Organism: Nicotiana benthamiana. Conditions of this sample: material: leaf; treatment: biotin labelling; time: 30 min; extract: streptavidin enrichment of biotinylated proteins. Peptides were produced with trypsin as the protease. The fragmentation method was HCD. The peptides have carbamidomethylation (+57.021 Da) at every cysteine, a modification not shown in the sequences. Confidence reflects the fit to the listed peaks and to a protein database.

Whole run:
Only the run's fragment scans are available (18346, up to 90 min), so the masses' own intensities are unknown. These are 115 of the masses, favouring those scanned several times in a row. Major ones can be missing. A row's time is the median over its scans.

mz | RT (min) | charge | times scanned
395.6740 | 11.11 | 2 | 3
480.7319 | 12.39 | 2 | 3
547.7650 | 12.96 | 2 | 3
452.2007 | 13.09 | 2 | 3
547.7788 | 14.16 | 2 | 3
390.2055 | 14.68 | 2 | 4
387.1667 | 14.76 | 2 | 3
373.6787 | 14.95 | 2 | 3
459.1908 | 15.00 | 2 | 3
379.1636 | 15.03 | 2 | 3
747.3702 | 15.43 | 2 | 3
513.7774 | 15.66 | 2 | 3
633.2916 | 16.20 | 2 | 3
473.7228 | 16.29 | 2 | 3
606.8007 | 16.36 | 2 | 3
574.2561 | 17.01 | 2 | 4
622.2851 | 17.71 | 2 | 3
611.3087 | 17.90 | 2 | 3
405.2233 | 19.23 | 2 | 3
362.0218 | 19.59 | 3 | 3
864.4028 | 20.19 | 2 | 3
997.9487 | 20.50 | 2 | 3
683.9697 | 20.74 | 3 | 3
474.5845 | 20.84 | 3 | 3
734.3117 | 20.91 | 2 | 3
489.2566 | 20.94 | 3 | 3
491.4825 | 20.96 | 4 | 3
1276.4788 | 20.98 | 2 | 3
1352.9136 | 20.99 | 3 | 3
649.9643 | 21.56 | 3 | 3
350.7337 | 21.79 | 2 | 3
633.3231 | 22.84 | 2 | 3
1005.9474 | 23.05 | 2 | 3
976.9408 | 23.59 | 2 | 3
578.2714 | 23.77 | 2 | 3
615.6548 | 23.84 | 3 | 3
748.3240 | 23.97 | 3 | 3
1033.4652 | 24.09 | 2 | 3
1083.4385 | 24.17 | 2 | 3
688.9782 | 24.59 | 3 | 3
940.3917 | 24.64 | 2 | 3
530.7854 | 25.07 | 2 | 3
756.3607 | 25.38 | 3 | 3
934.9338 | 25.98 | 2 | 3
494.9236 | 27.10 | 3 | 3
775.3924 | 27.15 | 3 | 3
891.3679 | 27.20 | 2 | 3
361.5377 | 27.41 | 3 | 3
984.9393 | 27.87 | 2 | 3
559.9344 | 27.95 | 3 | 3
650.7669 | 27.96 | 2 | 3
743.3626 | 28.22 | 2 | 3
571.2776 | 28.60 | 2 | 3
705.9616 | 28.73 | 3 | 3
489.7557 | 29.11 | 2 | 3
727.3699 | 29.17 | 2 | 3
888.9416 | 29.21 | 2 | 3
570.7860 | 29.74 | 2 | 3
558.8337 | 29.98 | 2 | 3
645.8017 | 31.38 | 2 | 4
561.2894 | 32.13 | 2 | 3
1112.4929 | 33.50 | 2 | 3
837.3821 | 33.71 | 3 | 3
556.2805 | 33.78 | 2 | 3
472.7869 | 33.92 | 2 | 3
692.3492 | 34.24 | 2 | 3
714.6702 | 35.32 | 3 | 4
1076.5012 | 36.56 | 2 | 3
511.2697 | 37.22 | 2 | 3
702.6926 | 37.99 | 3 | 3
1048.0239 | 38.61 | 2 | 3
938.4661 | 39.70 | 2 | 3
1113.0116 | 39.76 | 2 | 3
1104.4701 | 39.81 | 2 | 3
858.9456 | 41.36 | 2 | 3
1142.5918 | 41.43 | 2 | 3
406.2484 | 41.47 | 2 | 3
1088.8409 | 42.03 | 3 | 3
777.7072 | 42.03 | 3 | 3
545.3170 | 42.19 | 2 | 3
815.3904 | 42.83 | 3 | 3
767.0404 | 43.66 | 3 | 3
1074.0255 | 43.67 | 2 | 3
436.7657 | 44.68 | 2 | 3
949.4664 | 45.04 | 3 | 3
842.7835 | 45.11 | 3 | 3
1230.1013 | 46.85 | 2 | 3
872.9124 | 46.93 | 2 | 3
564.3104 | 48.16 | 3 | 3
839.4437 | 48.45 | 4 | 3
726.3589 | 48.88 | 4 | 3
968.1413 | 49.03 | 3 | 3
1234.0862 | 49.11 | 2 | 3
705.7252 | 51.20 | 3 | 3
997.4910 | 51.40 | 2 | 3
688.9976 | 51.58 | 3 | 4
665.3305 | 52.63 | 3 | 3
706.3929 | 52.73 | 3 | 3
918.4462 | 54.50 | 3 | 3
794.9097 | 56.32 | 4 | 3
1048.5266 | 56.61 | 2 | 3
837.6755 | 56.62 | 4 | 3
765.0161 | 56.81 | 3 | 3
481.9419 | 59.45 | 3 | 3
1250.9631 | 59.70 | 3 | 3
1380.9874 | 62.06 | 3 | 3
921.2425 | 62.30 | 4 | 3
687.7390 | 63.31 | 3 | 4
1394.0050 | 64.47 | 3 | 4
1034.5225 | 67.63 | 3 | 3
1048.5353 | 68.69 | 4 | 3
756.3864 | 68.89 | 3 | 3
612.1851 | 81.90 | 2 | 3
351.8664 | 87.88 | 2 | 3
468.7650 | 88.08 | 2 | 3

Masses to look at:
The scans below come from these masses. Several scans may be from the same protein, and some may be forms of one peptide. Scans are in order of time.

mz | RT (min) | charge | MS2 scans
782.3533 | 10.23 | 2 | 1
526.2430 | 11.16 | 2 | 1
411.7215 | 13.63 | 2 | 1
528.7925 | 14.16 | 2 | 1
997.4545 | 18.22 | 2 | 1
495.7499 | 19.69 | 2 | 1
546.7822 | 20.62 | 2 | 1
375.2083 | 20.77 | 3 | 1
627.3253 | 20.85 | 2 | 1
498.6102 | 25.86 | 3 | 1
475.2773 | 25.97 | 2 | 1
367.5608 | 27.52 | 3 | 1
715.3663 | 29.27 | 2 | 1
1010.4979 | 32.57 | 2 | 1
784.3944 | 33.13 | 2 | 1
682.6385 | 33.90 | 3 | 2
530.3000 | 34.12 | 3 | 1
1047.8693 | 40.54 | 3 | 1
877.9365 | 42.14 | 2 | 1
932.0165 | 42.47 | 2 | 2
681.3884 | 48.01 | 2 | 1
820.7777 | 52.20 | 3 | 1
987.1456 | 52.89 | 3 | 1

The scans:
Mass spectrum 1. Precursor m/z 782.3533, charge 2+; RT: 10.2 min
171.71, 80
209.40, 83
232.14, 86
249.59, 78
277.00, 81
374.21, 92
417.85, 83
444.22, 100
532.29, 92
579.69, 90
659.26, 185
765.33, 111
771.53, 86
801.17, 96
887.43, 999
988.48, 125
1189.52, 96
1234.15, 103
Labelled peaks: {"y(2)": 232.14, "y(4)": 374.21, "y(10)^2+": 444.22, "y(6)": 532.29, "b(7)-18": 659.26, "y(10)": 887.43, "y(11)": 988.48}
Possible sequences:
* EASSSNTPGNSSAAAGR [good, 90%]
From: Protein transport protein sec16 (LOC104227816, A0A1U7WER1, Nicotiana sylvestris)

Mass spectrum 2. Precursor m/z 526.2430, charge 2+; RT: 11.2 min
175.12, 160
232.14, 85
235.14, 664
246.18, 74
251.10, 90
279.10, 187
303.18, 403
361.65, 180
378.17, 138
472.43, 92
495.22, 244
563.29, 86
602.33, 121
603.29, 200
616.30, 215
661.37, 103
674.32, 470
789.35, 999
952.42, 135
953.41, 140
Labelled peaks: {"y(1)": 175.12, "a(2)": 235.14, "YD-28 internal": 251.10, "YD internal": 279.10, "y(2)": 303.18, "b(3)": 378.17, "y(5)": 603.29, "y(6)": 674.32, "y(7)": 789.35, "y(8)": 952.42}
Possible sequences:
* VYDAANDQR [firm, 99%]
From: Vacuolar protein sorting-associated protein 41 homolog (LOC104235129, A0A1U7XBU0, Nicotiana sylvestris)

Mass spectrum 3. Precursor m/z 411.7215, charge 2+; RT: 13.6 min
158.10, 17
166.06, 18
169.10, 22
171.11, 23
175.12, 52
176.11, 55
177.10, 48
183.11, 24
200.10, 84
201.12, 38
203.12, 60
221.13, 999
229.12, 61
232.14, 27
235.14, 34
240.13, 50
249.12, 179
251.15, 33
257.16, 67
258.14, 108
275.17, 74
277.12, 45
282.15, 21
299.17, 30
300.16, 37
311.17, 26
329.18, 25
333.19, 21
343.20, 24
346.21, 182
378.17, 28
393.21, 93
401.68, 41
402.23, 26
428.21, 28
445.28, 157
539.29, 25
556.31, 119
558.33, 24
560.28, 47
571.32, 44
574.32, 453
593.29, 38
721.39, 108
Labelled peaks: {"VA internal": 171.11, "AQ internal": 200.10, "EV-28 internal": 201.12, "a(2)": 221.13, "EV internal": 229.12, "b(2)": 249.12, "y(2)-18": 257.16, "y(2)-17": 258.14, "y(2)": 275.17, "FE internal": 277.12, "EVA-18 internal": 282.15, "VAQ internal": 299.17, "EVA internal": 300.16, "y(3)-17": 329.18, "y(3)": 346.21, "b(3)": 378.17, "EVAQ internal": 428.21, "y(4)": 445.28, "y(5)-18": 556.31, "y(5)": 574.32, "y(6)": 721.39}
Possible sequences:
* TFEVAQK [firm, 99%]
From: Fructose-bisphosphate aldolase (LOC104238386, A0A1U7XN34, Nicotiana sylvestris)

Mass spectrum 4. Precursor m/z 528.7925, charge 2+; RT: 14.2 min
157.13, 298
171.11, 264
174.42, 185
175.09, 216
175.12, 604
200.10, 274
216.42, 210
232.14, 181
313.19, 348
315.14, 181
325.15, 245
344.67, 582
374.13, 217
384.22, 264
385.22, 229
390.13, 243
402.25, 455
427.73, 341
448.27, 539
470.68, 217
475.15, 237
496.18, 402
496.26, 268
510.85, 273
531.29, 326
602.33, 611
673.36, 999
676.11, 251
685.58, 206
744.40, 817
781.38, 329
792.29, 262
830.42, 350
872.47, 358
Labelled peaks: {"a(2)": 157.13, "AV internal": 171.11, "y(1)": 175.12, "AQ internal": 200.10, "b(3)": 313.19, "b(4)": 384.22, "y(4)-17": 385.22, "y(4)": 402.25, "y(9)-18^2+": 427.73, "y(5)": 531.29, "y(6)": 602.33, "y(7)": 673.36, "y(8)": 744.40, "y(9)": 872.47}
Possible sequences:
* LAQAAAEGAVR [firm, 99%]
From: Uncharacterized protein LOC104248396 (LOC104248396, A0A1U7YLU0, Nicotiana sylvestris)

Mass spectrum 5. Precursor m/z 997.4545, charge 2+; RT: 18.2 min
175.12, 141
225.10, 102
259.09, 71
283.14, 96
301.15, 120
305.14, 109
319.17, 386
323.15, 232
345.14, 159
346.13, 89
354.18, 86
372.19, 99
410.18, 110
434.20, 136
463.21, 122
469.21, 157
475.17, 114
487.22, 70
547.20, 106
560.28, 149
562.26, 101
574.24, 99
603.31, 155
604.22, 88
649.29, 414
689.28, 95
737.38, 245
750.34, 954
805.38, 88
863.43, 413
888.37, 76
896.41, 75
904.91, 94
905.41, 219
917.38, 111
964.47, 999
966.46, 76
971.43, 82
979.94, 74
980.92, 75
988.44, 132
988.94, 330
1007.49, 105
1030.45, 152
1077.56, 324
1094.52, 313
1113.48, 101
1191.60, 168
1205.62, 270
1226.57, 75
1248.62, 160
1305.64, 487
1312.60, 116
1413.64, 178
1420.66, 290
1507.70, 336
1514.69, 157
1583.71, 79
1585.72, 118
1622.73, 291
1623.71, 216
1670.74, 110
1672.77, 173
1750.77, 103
Labelled peaks: {"y(1)": 175.12, "b(4)-18": 283.14, "b(4)": 301.15, "y(3)": 319.17, "TGAD internal": 345.14, "b(5)-18": 354.18, "b(5)": 372.19, "y(4)": 434.20, "b(6)-18": 469.21, "b(6)": 487.22, "y(5)": 562.26, "b(7)": 574.24, "y(6)": 649.29, "b(8)": 689.28, "y(7)": 750.34, "y(8)": 863.43, "y(9)": 964.47, "parent-18^2+": 988.44, "parent-17^2+": 988.94, "b(12)": 1030.45, "y(10)": 1077.56, "b(13)-18": 1113.48, "y(11)": 1191.60, "b(14)-18": 1226.57, "y(12)": 1248.62, "y(13)": 1305.64, "y(14)": 1420.66, "y(15)": 1507.70, "y(16)": 1622.73, "y(18)": 1750.77}
Possible sequences:
* AATGADSDGGNITITSQDGSR [firm, 99%]
From: Translocase of chloroplast 159, chloroplastic-like (LOC142161645, A0AC58TTH2, Nicotiana tabacum)

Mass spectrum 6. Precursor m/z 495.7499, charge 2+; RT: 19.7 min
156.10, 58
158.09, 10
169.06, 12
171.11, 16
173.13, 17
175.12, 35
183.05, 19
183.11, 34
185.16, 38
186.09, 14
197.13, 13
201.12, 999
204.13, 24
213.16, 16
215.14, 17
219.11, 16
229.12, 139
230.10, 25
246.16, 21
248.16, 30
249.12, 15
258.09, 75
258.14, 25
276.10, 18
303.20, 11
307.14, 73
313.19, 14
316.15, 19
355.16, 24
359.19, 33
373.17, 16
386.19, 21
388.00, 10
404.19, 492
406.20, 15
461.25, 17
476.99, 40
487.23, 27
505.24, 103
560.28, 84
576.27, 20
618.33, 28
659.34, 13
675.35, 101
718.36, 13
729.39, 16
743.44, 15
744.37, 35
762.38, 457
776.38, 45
Labelled peaks: {"GL internal": 171.11, "LT-18 internal": 197.13, "a(2)": 201.12, "LT internal": 215.14, "b(2)": 229.12, "PC-28 internal": 230.10, "PC internal": 258.09, "ISG internal": 258.14, "y(2)": 307.14, "b(3)": 316.15, "b(4)-18": 355.16, "SGLT internal": 359.19, "b(4)": 373.17, "y(3)-18": 386.19, "y(3)": 404.19, "parent-17^2+": 487.23, "y(4)": 505.24, "y(5)": 618.33, "y(6)": 675.35, "y(7)-18": 744.37, "y(7)": 762.38}
Possible sequences:
* DISGLTPCK [firm, 99%]
From: Photosystem I reaction center subunit III (LOC107779823, A0A1S3YUA1, Nicotiana tabacum)

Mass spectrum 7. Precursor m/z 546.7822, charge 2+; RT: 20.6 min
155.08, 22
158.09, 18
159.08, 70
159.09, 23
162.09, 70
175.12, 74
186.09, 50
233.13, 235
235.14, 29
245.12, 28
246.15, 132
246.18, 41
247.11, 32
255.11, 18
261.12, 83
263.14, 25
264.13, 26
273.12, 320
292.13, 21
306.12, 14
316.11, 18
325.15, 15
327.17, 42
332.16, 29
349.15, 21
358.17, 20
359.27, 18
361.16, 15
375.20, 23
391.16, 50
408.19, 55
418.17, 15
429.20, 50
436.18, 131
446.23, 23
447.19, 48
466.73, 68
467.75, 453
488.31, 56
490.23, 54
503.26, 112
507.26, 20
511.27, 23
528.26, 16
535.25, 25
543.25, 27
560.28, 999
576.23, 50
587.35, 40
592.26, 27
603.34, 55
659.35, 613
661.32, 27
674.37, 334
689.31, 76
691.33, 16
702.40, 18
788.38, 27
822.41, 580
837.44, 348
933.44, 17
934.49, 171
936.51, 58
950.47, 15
Labelled peaks: {"b(2)": 159.08, "y(2)": 246.18, "ADE internal": 316.11, "PYA internal": 332.16, "y(3)": 359.27, "ADEL internal": 429.20, "PYAD internal": 447.19, "y(8)^2+": 467.75, "y(4)": 488.31, "b(5)": 490.23, "y(9)^2+": 511.27, "PYADE internal": 576.23, "y(5)": 603.34, "y(6)": 674.37, "PYADEL internal": 689.31, "y(7)": 837.44, "y(8)": 934.49}
Possible sequences:
* ASPYADELVK [firm, 99%]
From: a variant or close relative of Fructose-bisphosphate aldolase (LOC104238386, A0A1U7XN34, Nicotiana sylvestris)

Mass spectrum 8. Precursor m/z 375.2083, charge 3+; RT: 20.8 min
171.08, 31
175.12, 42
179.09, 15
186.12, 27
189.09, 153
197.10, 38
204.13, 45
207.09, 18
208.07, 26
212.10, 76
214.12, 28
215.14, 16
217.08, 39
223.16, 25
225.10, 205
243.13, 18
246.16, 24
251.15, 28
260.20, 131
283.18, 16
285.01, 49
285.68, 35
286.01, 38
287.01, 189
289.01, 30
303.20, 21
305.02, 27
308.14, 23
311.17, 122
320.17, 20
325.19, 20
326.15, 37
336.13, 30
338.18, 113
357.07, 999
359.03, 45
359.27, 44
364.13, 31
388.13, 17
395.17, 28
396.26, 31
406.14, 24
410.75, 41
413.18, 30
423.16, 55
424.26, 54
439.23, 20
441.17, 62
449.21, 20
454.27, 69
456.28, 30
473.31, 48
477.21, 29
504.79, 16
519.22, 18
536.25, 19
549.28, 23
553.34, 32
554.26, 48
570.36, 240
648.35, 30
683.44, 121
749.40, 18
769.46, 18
Labelled peaks: {"a(2)": 189.09, "b(2)": 217.08, "y(2)": 260.20, "y(5)^2+": 285.68, "TSH-18 internal": 308.14, "PNV internal": 311.17, "SHL-18 internal": 320.17, "LPN internal": 325.19, "TSH internal": 326.15, "SHL internal": 338.18, "y(3)": 359.27, "y(7)^2+": 410.75, "a(4)": 413.18, "b(4)-18": 423.16, "LPNV internal": 424.26, "TSHL internal": 439.23, "b(4)": 441.17, "y(8)^2+": 454.27, "y(4)-17": 456.28, "y(4)": 473.31, "y(9)^2+": 504.79, "b(5)-18": 536.25, "y(5)-17": 553.34, "b(5)": 554.26, "y(5)": 570.36, "y(6)": 683.44}
Possible sequences:
* DTSHLPNVLK [tentative, 50%]
* DTSHIPNVLK [tentative, 50%]
Leucine and isoleucine cannot be told apart here.
From: Lipid phosphate phosphatase gamma, chloroplastic (LOC104237486, A0A1U7XGD9, Nicotiana sylvestris)

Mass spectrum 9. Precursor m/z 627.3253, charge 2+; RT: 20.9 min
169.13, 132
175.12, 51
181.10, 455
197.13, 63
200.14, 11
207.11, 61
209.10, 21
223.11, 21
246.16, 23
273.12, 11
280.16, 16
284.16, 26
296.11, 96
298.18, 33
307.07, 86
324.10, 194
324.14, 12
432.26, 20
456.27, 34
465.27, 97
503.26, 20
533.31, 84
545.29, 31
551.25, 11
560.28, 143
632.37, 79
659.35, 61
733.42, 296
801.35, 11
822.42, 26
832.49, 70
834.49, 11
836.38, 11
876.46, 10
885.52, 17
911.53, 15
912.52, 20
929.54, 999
Labelled peaks: none made
Possible sequences: none found

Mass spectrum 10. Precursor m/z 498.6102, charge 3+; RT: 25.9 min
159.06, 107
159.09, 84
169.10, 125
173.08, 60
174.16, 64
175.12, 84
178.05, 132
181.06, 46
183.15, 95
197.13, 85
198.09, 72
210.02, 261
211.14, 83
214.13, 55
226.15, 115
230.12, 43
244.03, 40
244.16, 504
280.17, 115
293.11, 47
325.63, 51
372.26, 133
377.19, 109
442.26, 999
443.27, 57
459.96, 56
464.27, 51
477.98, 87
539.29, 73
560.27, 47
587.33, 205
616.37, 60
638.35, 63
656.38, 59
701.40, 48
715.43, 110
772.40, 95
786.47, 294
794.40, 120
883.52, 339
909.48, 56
Labelled peaks: none made
Possible sequences: no peptide assigned

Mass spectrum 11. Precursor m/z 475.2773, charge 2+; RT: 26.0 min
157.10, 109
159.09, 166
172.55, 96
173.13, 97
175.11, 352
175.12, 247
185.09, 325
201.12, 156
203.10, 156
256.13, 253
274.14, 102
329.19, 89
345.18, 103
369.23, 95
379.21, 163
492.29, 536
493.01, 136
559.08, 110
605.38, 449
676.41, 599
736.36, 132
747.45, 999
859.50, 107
Labelled peaks: {"a(2)": 175.11, "y(1)": 175.12, "b(2)-18": 185.09, "b(2)": 203.10, "b(3)-18": 256.13, "b(3)": 274.14, "b(4)": 345.18, "y(3)": 379.21, "y(4)": 492.29, "y(5)": 605.38, "y(6)": 676.41, "y(7)": 747.45}
Possible sequences:
* TTAAIIFGR [firm, 99%]
From: Uncharacterized protein LOC104210128 (LOC104210128, A0A1U7V689, Nicotiana sylvestris)

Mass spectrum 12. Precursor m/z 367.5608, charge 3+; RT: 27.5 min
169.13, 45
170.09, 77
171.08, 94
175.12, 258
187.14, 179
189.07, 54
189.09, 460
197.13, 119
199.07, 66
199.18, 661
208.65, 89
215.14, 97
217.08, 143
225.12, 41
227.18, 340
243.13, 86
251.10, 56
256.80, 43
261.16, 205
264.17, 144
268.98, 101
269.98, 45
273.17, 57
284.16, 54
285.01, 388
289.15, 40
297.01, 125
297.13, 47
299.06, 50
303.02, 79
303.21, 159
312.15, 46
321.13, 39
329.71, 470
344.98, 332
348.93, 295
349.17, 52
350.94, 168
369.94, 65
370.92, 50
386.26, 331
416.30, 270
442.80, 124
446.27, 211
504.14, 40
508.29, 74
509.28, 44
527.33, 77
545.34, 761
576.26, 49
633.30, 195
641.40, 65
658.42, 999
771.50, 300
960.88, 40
Labelled peaks: {"a(2)": 189.09, "b(2)-18": 199.07, "LI-28 internal": 199.18, "y(3)^2+": 208.65, "LE-28 internal": 215.14, "b(2)": 217.08, "LE-18 internal": 225.12, "LI internal": 227.18, "LE internal": 243.13, "y(4)-18^2+": 264.17, "y(4)^2+": 273.17, "y(2)": 303.21, "b(3)-18": 312.15, "y(5)^2+": 329.71, "y(6)^2+": 386.26, "y(3)": 416.30, "y(7)^2+": 442.80, "y(4)-18": 527.33, "y(4)": 545.34, "y(5)-17": 641.40, "y(5)": 658.42, "y(6)": 771.50}
Possible sequences:
* ESLILELRK [fair, 75%]

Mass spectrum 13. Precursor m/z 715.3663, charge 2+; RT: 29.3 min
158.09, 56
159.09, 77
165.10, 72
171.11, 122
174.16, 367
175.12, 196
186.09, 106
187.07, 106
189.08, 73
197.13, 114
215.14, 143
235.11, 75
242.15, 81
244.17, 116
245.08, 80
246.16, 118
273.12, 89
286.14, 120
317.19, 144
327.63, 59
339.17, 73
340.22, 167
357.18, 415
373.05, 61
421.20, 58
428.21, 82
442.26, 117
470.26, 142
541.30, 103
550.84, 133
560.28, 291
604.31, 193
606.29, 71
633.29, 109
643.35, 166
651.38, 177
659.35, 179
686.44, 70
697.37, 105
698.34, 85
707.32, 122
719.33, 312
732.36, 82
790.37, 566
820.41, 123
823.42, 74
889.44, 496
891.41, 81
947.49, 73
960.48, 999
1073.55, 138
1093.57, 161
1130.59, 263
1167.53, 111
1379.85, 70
Labelled peaks: {"y(1)-17": 158.09, "IG internal": 171.11, "y(1)": 175.12, "b(2)": 187.07, "GIA internal": 242.15, "y(2)": 246.16, "DIG internal": 286.14, "y(3)": 317.19, "b(4)-18": 339.17, "b(4)": 357.18, "a(5)": 442.26, "b(5)": 470.26, "b(6)": 541.30, "y(6)": 604.31, "y(7)": 719.33, "y(8)": 790.37, "y(9)": 889.44, "y(10)": 960.48, "y(11)": 1073.55, "y(12)": 1130.59}
Possible sequences:
* ADIGIAVADATDAAR [firm, 99%]
From: Plasma membrane ATPase (LOC104244523, A0A1U7YHG3, Nicotiana sylvestris)

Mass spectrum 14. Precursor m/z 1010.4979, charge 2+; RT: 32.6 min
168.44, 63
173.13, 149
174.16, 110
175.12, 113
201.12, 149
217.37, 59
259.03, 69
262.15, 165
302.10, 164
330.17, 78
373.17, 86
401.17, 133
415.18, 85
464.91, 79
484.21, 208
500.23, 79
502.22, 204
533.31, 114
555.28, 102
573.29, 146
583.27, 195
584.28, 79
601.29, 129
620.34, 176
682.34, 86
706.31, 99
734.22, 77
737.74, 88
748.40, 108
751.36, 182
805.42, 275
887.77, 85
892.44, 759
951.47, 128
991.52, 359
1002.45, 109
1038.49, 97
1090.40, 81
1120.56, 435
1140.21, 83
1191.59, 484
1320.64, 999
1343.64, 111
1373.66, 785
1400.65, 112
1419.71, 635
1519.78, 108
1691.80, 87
Labelled peaks: {"a(2)": 173.13, "y(1)": 175.12, "b(2)": 201.12, "y(2)": 262.15, "EGD internal": 302.10, "b(3)": 330.17, "EVSG internal": 373.17, "EGDV internal": 401.17, "IEGD internal": 415.18, "b(5)-18": 484.21, "b(5)": 502.22, "y(5)": 533.31, "b(6)-18": 583.27, "b(6)": 601.29, "y(6)": 620.34, "b(7)-18": 682.34, "y(7)": 748.40, "y(8)": 805.42, "y(9)": 892.44, "y(10)": 991.52, "y(11)": 1120.56, "y(12)": 1191.59, "y(13)": 1320.64, "b(14)": 1400.65, "y(14)": 1419.71}
Possible sequences:
* SIEGDVVEAEVSGQSSAISR [firm, 99%]
From: Translocase of chloroplast 159, chloroplastic-like (LOC142161645, A0AC58TTH2, Nicotiana tabacum)

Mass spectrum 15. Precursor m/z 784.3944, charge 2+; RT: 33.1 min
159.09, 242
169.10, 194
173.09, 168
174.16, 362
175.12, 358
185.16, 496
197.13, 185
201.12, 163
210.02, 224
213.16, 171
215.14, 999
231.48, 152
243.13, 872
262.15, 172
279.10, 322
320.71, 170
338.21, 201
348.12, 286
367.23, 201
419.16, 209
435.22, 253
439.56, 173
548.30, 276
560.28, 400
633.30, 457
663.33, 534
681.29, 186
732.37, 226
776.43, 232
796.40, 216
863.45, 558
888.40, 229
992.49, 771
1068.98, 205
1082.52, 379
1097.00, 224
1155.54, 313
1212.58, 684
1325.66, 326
Labelled peaks: {"SI internal": 201.12, "a(2)": 215.14, "b(2)": 243.13, "b(3)-18": 338.21, "y(4)": 435.22, "y(5)": 548.30, "y(6)": 663.33, "y(7)": 776.43, "y(8)": 863.45, "y(9)": 992.49, "y(10)": 1155.54, "y(11)": 1212.58, "y(12)": 1325.66}
Possible sequences:
* ELLGYESIDLSNSK [firm, 99%]
From: Uncharacterized protein LOC104248856 (LOC104248856, A0A1U7YHB2, Nicotiana sylvestris)

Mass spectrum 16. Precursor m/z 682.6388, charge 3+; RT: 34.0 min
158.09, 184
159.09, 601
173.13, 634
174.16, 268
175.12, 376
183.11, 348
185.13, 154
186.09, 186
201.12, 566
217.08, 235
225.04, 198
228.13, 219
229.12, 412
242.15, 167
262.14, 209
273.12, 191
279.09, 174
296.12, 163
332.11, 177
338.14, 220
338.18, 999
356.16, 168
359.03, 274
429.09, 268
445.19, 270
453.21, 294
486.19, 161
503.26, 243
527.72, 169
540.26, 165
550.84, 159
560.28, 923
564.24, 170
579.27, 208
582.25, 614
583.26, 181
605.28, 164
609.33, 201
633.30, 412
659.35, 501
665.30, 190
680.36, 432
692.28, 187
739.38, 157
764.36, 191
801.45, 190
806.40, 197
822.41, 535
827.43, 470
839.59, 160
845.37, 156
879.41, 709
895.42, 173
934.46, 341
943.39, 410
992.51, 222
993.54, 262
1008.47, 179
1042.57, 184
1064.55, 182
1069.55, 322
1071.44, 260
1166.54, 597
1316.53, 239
Labelled peaks: none made
Possible sequences: unknown

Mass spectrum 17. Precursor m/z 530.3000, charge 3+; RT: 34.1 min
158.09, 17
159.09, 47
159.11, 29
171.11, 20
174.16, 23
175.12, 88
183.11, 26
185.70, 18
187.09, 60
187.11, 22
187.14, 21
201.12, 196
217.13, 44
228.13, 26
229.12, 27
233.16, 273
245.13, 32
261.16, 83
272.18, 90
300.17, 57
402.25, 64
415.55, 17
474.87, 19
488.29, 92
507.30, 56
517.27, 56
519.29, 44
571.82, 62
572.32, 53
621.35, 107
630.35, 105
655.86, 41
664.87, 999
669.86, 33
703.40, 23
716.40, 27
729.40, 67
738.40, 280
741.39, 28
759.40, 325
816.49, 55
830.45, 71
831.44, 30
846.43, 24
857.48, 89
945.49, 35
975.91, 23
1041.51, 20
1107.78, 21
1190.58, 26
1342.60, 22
Labelled peaks: {"y(1)-17": 158.09, "SV-28 internal": 159.11, "GL internal": 171.11, "y(1)": 175.12, "SL-18 internal": 183.11, "SV internal": 187.11, "SL internal": 201.12, "GLG internal": 228.13, "VE internal": 229.12, "a(2)": 233.16, "b(2)": 261.16, "y(10)^2+": 507.30, "y(5)": 519.29, "y(12)^2+": 621.35, "y(13)-18^2+": 655.86, "y(13)^2+": 664.87, "y(14)^2+": 738.40, "y(9)": 857.48}
Possible sequences:
* LFSVERPAGLGSSLR [firm, 99%]
From: Translocase of chloroplast 159, chloroplastic-like (LOC142161645, A0AC58TTH2, Nicotiana tabacum)

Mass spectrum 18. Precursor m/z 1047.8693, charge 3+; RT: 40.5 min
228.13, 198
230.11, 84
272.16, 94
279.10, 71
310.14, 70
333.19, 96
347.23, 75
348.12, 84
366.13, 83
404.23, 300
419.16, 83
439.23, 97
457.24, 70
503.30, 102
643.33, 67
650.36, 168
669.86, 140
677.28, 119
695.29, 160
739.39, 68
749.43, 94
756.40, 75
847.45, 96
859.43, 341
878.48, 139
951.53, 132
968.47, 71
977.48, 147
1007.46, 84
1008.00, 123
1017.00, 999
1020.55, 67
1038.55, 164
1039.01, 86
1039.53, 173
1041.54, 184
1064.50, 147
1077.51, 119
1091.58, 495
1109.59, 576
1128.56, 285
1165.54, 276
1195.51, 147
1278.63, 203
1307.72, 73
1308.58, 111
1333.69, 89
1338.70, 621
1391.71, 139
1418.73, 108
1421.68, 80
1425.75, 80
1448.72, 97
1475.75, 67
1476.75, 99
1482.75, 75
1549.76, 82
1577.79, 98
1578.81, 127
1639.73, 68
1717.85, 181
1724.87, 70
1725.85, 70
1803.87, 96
Labelled peaks: {"TQ internal": 230.11, "b(3)": 272.16, "PPD internal": 310.14, "y(3)": 404.23, "y(4)": 503.30, "y(5)": 650.36, "y(11)^2+": 669.86, "y(6)": 749.43, "y(7)": 878.48, "b(10)": 951.53, "y(18)^2+": 968.47, "y(19)-18^2+": 1008.00, "y(19)^2+": 1017.00, "b(11)-18": 1020.55, "b(11)": 1038.55, "y(8)": 1041.54, "b(12)-18": 1091.58, "b(12)": 1109.59, "y(9)": 1128.56, "y(11)": 1338.70, "b(15)": 1418.73, "y(12)": 1425.75, "b(16)": 1475.75, "b(16) iso1": 1476.75, "y(13)": 1482.75, "b(20)": 1803.87}
Possible sequences:
* SAIVTLTHGASAPPDGPSGSPLSYEVFVTQR [firm, 99%]
From: Translocase of chloroplast 159, chloroplastic-like (LOC142161645, A0AC58TTH2, Nicotiana tabacum)

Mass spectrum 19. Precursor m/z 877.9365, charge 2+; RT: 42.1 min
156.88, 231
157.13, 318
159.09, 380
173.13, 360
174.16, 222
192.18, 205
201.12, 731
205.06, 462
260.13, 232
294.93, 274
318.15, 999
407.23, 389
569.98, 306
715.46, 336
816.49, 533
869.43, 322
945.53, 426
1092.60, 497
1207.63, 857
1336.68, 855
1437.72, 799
Labelled peaks: {"SL-28 internal": 173.13, "SL internal": 201.12, "b(2)": 205.06, "b(3)": 318.15, "y(7)": 816.49, "parent-17^2+": 869.43, "y(8)": 945.53, "y(9)": 1092.60, "y(10)": 1207.63, "y(11)": 1336.68, "y(12)": 1437.72}
Possible sequences:
* M[Oxidation]GLTEDFETSLQVLR [firm, 99%]
From: Sugar transporter ERD6-like 4 (LOC104238630, A0A1U7XH02, Nicotiana sylvestris)

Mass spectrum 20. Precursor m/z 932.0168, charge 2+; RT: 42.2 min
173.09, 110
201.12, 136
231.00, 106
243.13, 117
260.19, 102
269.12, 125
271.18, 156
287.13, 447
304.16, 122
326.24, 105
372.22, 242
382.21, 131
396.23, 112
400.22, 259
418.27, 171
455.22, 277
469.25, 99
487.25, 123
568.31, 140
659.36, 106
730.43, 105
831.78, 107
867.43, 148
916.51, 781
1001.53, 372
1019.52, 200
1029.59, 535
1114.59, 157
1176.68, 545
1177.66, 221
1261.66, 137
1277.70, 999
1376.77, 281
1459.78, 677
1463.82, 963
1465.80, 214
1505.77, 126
Labelled peaks: {"b(2)": 173.09, "IS internal": 201.12, "y(2)": 260.19, "b(4)-18": 269.12, "b(4)": 287.13, "a(5)": 372.22, "b(5)-18": 382.21, "b(5)": 400.22, "y(4)": 418.27, "b(6)-18": 469.25, "b(6)": 487.25, "b(7)-18": 568.31, "y(9)": 916.51, "y(10)": 1029.59, "y(11)": 1176.68, "y(12)": 1277.70, "y(13)": 1376.77, "y(14)": 1463.82}
Possible sequences:
* TAGGISVTFLGENVVTGLK [firm, 99%]
From: Translocase of chloroplast 159, chloroplastic-like (LOC142161645, A0AC58TTH2, Nicotiana tabacum)

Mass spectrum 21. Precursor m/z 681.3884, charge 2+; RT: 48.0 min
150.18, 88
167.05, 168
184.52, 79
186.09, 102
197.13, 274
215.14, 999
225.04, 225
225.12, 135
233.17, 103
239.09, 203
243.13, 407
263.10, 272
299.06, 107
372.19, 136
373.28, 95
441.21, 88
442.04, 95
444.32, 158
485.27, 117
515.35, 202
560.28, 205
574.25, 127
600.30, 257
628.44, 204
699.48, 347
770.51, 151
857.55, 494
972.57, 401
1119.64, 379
Labelled peaks: {"a(2)": 215.14, "b(2)-18": 225.12, "b(2)": 243.13, "FD internal": 263.10, "b(3)-18": 372.19, "y(3)": 373.28, "y(4)": 444.32, "y(5)": 515.35, "b(5)-18": 574.25, "y(6)": 628.44, "y(7)": 699.48, "y(8)": 770.51, "y(9)": 857.55, "y(10)": 972.57, "y(11)": 1119.64}
Possible sequences:
* ELFDSAALAALLK [firm, 99%]
From: Translocase of chloroplast 159, chloroplastic-like (LOC142161645, A0AC58TTH2, Nicotiana tabacum)

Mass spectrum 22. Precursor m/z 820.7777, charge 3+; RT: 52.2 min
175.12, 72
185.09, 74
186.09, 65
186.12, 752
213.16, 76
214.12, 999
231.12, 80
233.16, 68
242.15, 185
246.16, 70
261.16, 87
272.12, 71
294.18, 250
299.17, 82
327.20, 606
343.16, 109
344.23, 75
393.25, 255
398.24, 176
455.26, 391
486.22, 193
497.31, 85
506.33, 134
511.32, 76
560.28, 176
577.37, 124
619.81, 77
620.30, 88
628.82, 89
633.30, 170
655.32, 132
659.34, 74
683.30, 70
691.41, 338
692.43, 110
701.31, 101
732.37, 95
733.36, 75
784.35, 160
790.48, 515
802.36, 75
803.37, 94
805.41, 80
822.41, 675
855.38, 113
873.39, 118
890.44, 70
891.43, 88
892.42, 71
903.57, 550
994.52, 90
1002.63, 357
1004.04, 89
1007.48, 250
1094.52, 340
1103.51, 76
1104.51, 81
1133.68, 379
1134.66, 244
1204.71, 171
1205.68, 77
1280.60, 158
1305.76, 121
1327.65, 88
Labelled peaks: {"PS internal": 185.09, "NA internal": 186.09, "a(2)": 186.12, "VL internal": 213.16, "b(2)": 214.12, "MV internal": 231.12, "LQ internal": 242.15, "PSS internal": 272.12, "y(2)": 294.18, "NAI internal": 299.17, "b(3)": 327.20, "y(3)": 393.25, "LVNA internal": 398.24, "b(4)": 455.26, "PSSVD internal": 486.22, "y(4)": 506.33, "y(5)": 577.37, "y(6)": 691.41, "y(7)": 790.48, "y(8)": 903.57, "y(19)-18^2+": 994.52, "y(9)": 1002.63, "y(10)": 1133.68, "y(11)": 1204.71, "y(12)": 1305.76, "b(13)": 1327.65}
Possible sequences:
* NVLQPSSVDSQTAMVLVNAIVFK [firm, 99%]
From: Ovalbumin (SERPINB14, P01012, Gallus gallus), a common contaminant

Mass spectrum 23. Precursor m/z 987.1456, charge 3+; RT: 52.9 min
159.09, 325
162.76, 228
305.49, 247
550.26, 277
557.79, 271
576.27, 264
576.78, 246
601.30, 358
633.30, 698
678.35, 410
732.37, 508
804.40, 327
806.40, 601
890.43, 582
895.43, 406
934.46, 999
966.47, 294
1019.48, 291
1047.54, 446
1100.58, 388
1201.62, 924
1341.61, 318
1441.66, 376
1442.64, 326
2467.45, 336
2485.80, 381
Labelled peaks: none made
Possible sequences: no confident match

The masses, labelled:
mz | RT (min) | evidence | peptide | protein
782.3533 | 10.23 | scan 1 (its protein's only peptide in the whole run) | EASSSNTPGNSSAAAGR | Protein transport protein sec16 (A0A1U7WER1) (rests on one peptide)
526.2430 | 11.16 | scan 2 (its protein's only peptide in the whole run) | VYDAANDQR | Vacuolar protein sorting-associated protein 41 homolog (A0A1U7XBU0) (rests on one peptide)
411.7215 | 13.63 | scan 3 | TFEVAQK | Fructose-bisphosphate aldolase (A0A1U7XN34)
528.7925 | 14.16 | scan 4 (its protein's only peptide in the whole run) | LAQAAAEGAVR | Uncharacterized protein LOC104248396 (A0A1U7YLU0) (rests on one peptide)
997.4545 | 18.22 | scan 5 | AATGADSDGGNITITSQDGSR | Translocase of chloroplast 159, chloroplastic-like (A0AC58TTH2)
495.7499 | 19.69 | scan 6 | DISGLTPCK | Photosystem I reaction center subunit III (A0A1S3YUA1)
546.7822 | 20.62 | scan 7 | ASPYADELVK | a variant or close relative of Fructose-bisphosphate aldolase (A0A1U7XN34)
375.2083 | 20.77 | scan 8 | DTSHLPNVLK (I or L uncertain) | Lipid phosphate phosphatase gamma, chloroplastic (A0A1U7XGD9)
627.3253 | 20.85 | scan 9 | no label | -
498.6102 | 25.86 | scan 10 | no label | -
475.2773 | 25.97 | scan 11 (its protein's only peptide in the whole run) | TTAAIIFGR | Uncharacterized protein LOC104210128 (A0A1U7V689) (rests on one peptide)
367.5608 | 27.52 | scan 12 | ESLILELRK (uncertain) | -
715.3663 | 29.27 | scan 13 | ADIGIAVADATDAAR | Plasma membrane ATPase (A0A1U7YHG3)
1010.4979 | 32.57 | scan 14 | SIEGDVVEAEVSGQSSAISR | Translocase of chloroplast 159, chloroplastic-like (A0AC58TTH2)
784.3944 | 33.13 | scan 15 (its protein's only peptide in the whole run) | ELLGYESIDLSNSK | Uncharacterized protein LOC104248856 (A0A1U7YHB2) (rests on one peptide)
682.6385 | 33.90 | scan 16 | no label | -
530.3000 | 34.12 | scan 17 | LFSVERPAGLGSSLR | Translocase of chloroplast 159, chloroplastic-like (A0AC58TTH2)
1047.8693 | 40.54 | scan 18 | SAIVTLTHGASAPPDGPSGSPLSYEVFVTQR | Translocase of chloroplast 159, chloroplastic-like (A0AC58TTH2)
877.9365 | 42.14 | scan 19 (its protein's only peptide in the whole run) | M[Oxidation]GLTEDFETSLQVLR | Sugar transporter ERD6-like 4 (A0A1U7XH02) (rests on one peptide)
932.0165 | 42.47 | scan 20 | TAGGISVTFLGENVVTGLK | Translocase of chloroplast 159, chloroplastic-like (A0AC58TTH2)
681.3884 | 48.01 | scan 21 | ELFDSAALAALLK | Translocase of chloroplast 159, chloroplastic-like (A0AC58TTH2)
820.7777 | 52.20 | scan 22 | NVLQPSSVDSQTAMVLVNAIVFK | SERPINB14 of Gallus gallus, a contaminant
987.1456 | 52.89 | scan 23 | no label | -

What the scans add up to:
- Scans 3 and 7: 2 peptides of Fructose-bisphosphate aldolase (LOC104238386, A0A1U7XN34, Nicotiana sylvestris) or of its close relatives.
- Scans 5, 14, 17, 18, 20 and 21: 6 peptides of Translocase of chloroplast 159, chloroplastic-like (LOC142161645, A0AC58TTH2, Nicotiana tabacum). These scans cover residues 569-588, 684-732, 957-987 and 1331-1349 of its 1481 residues.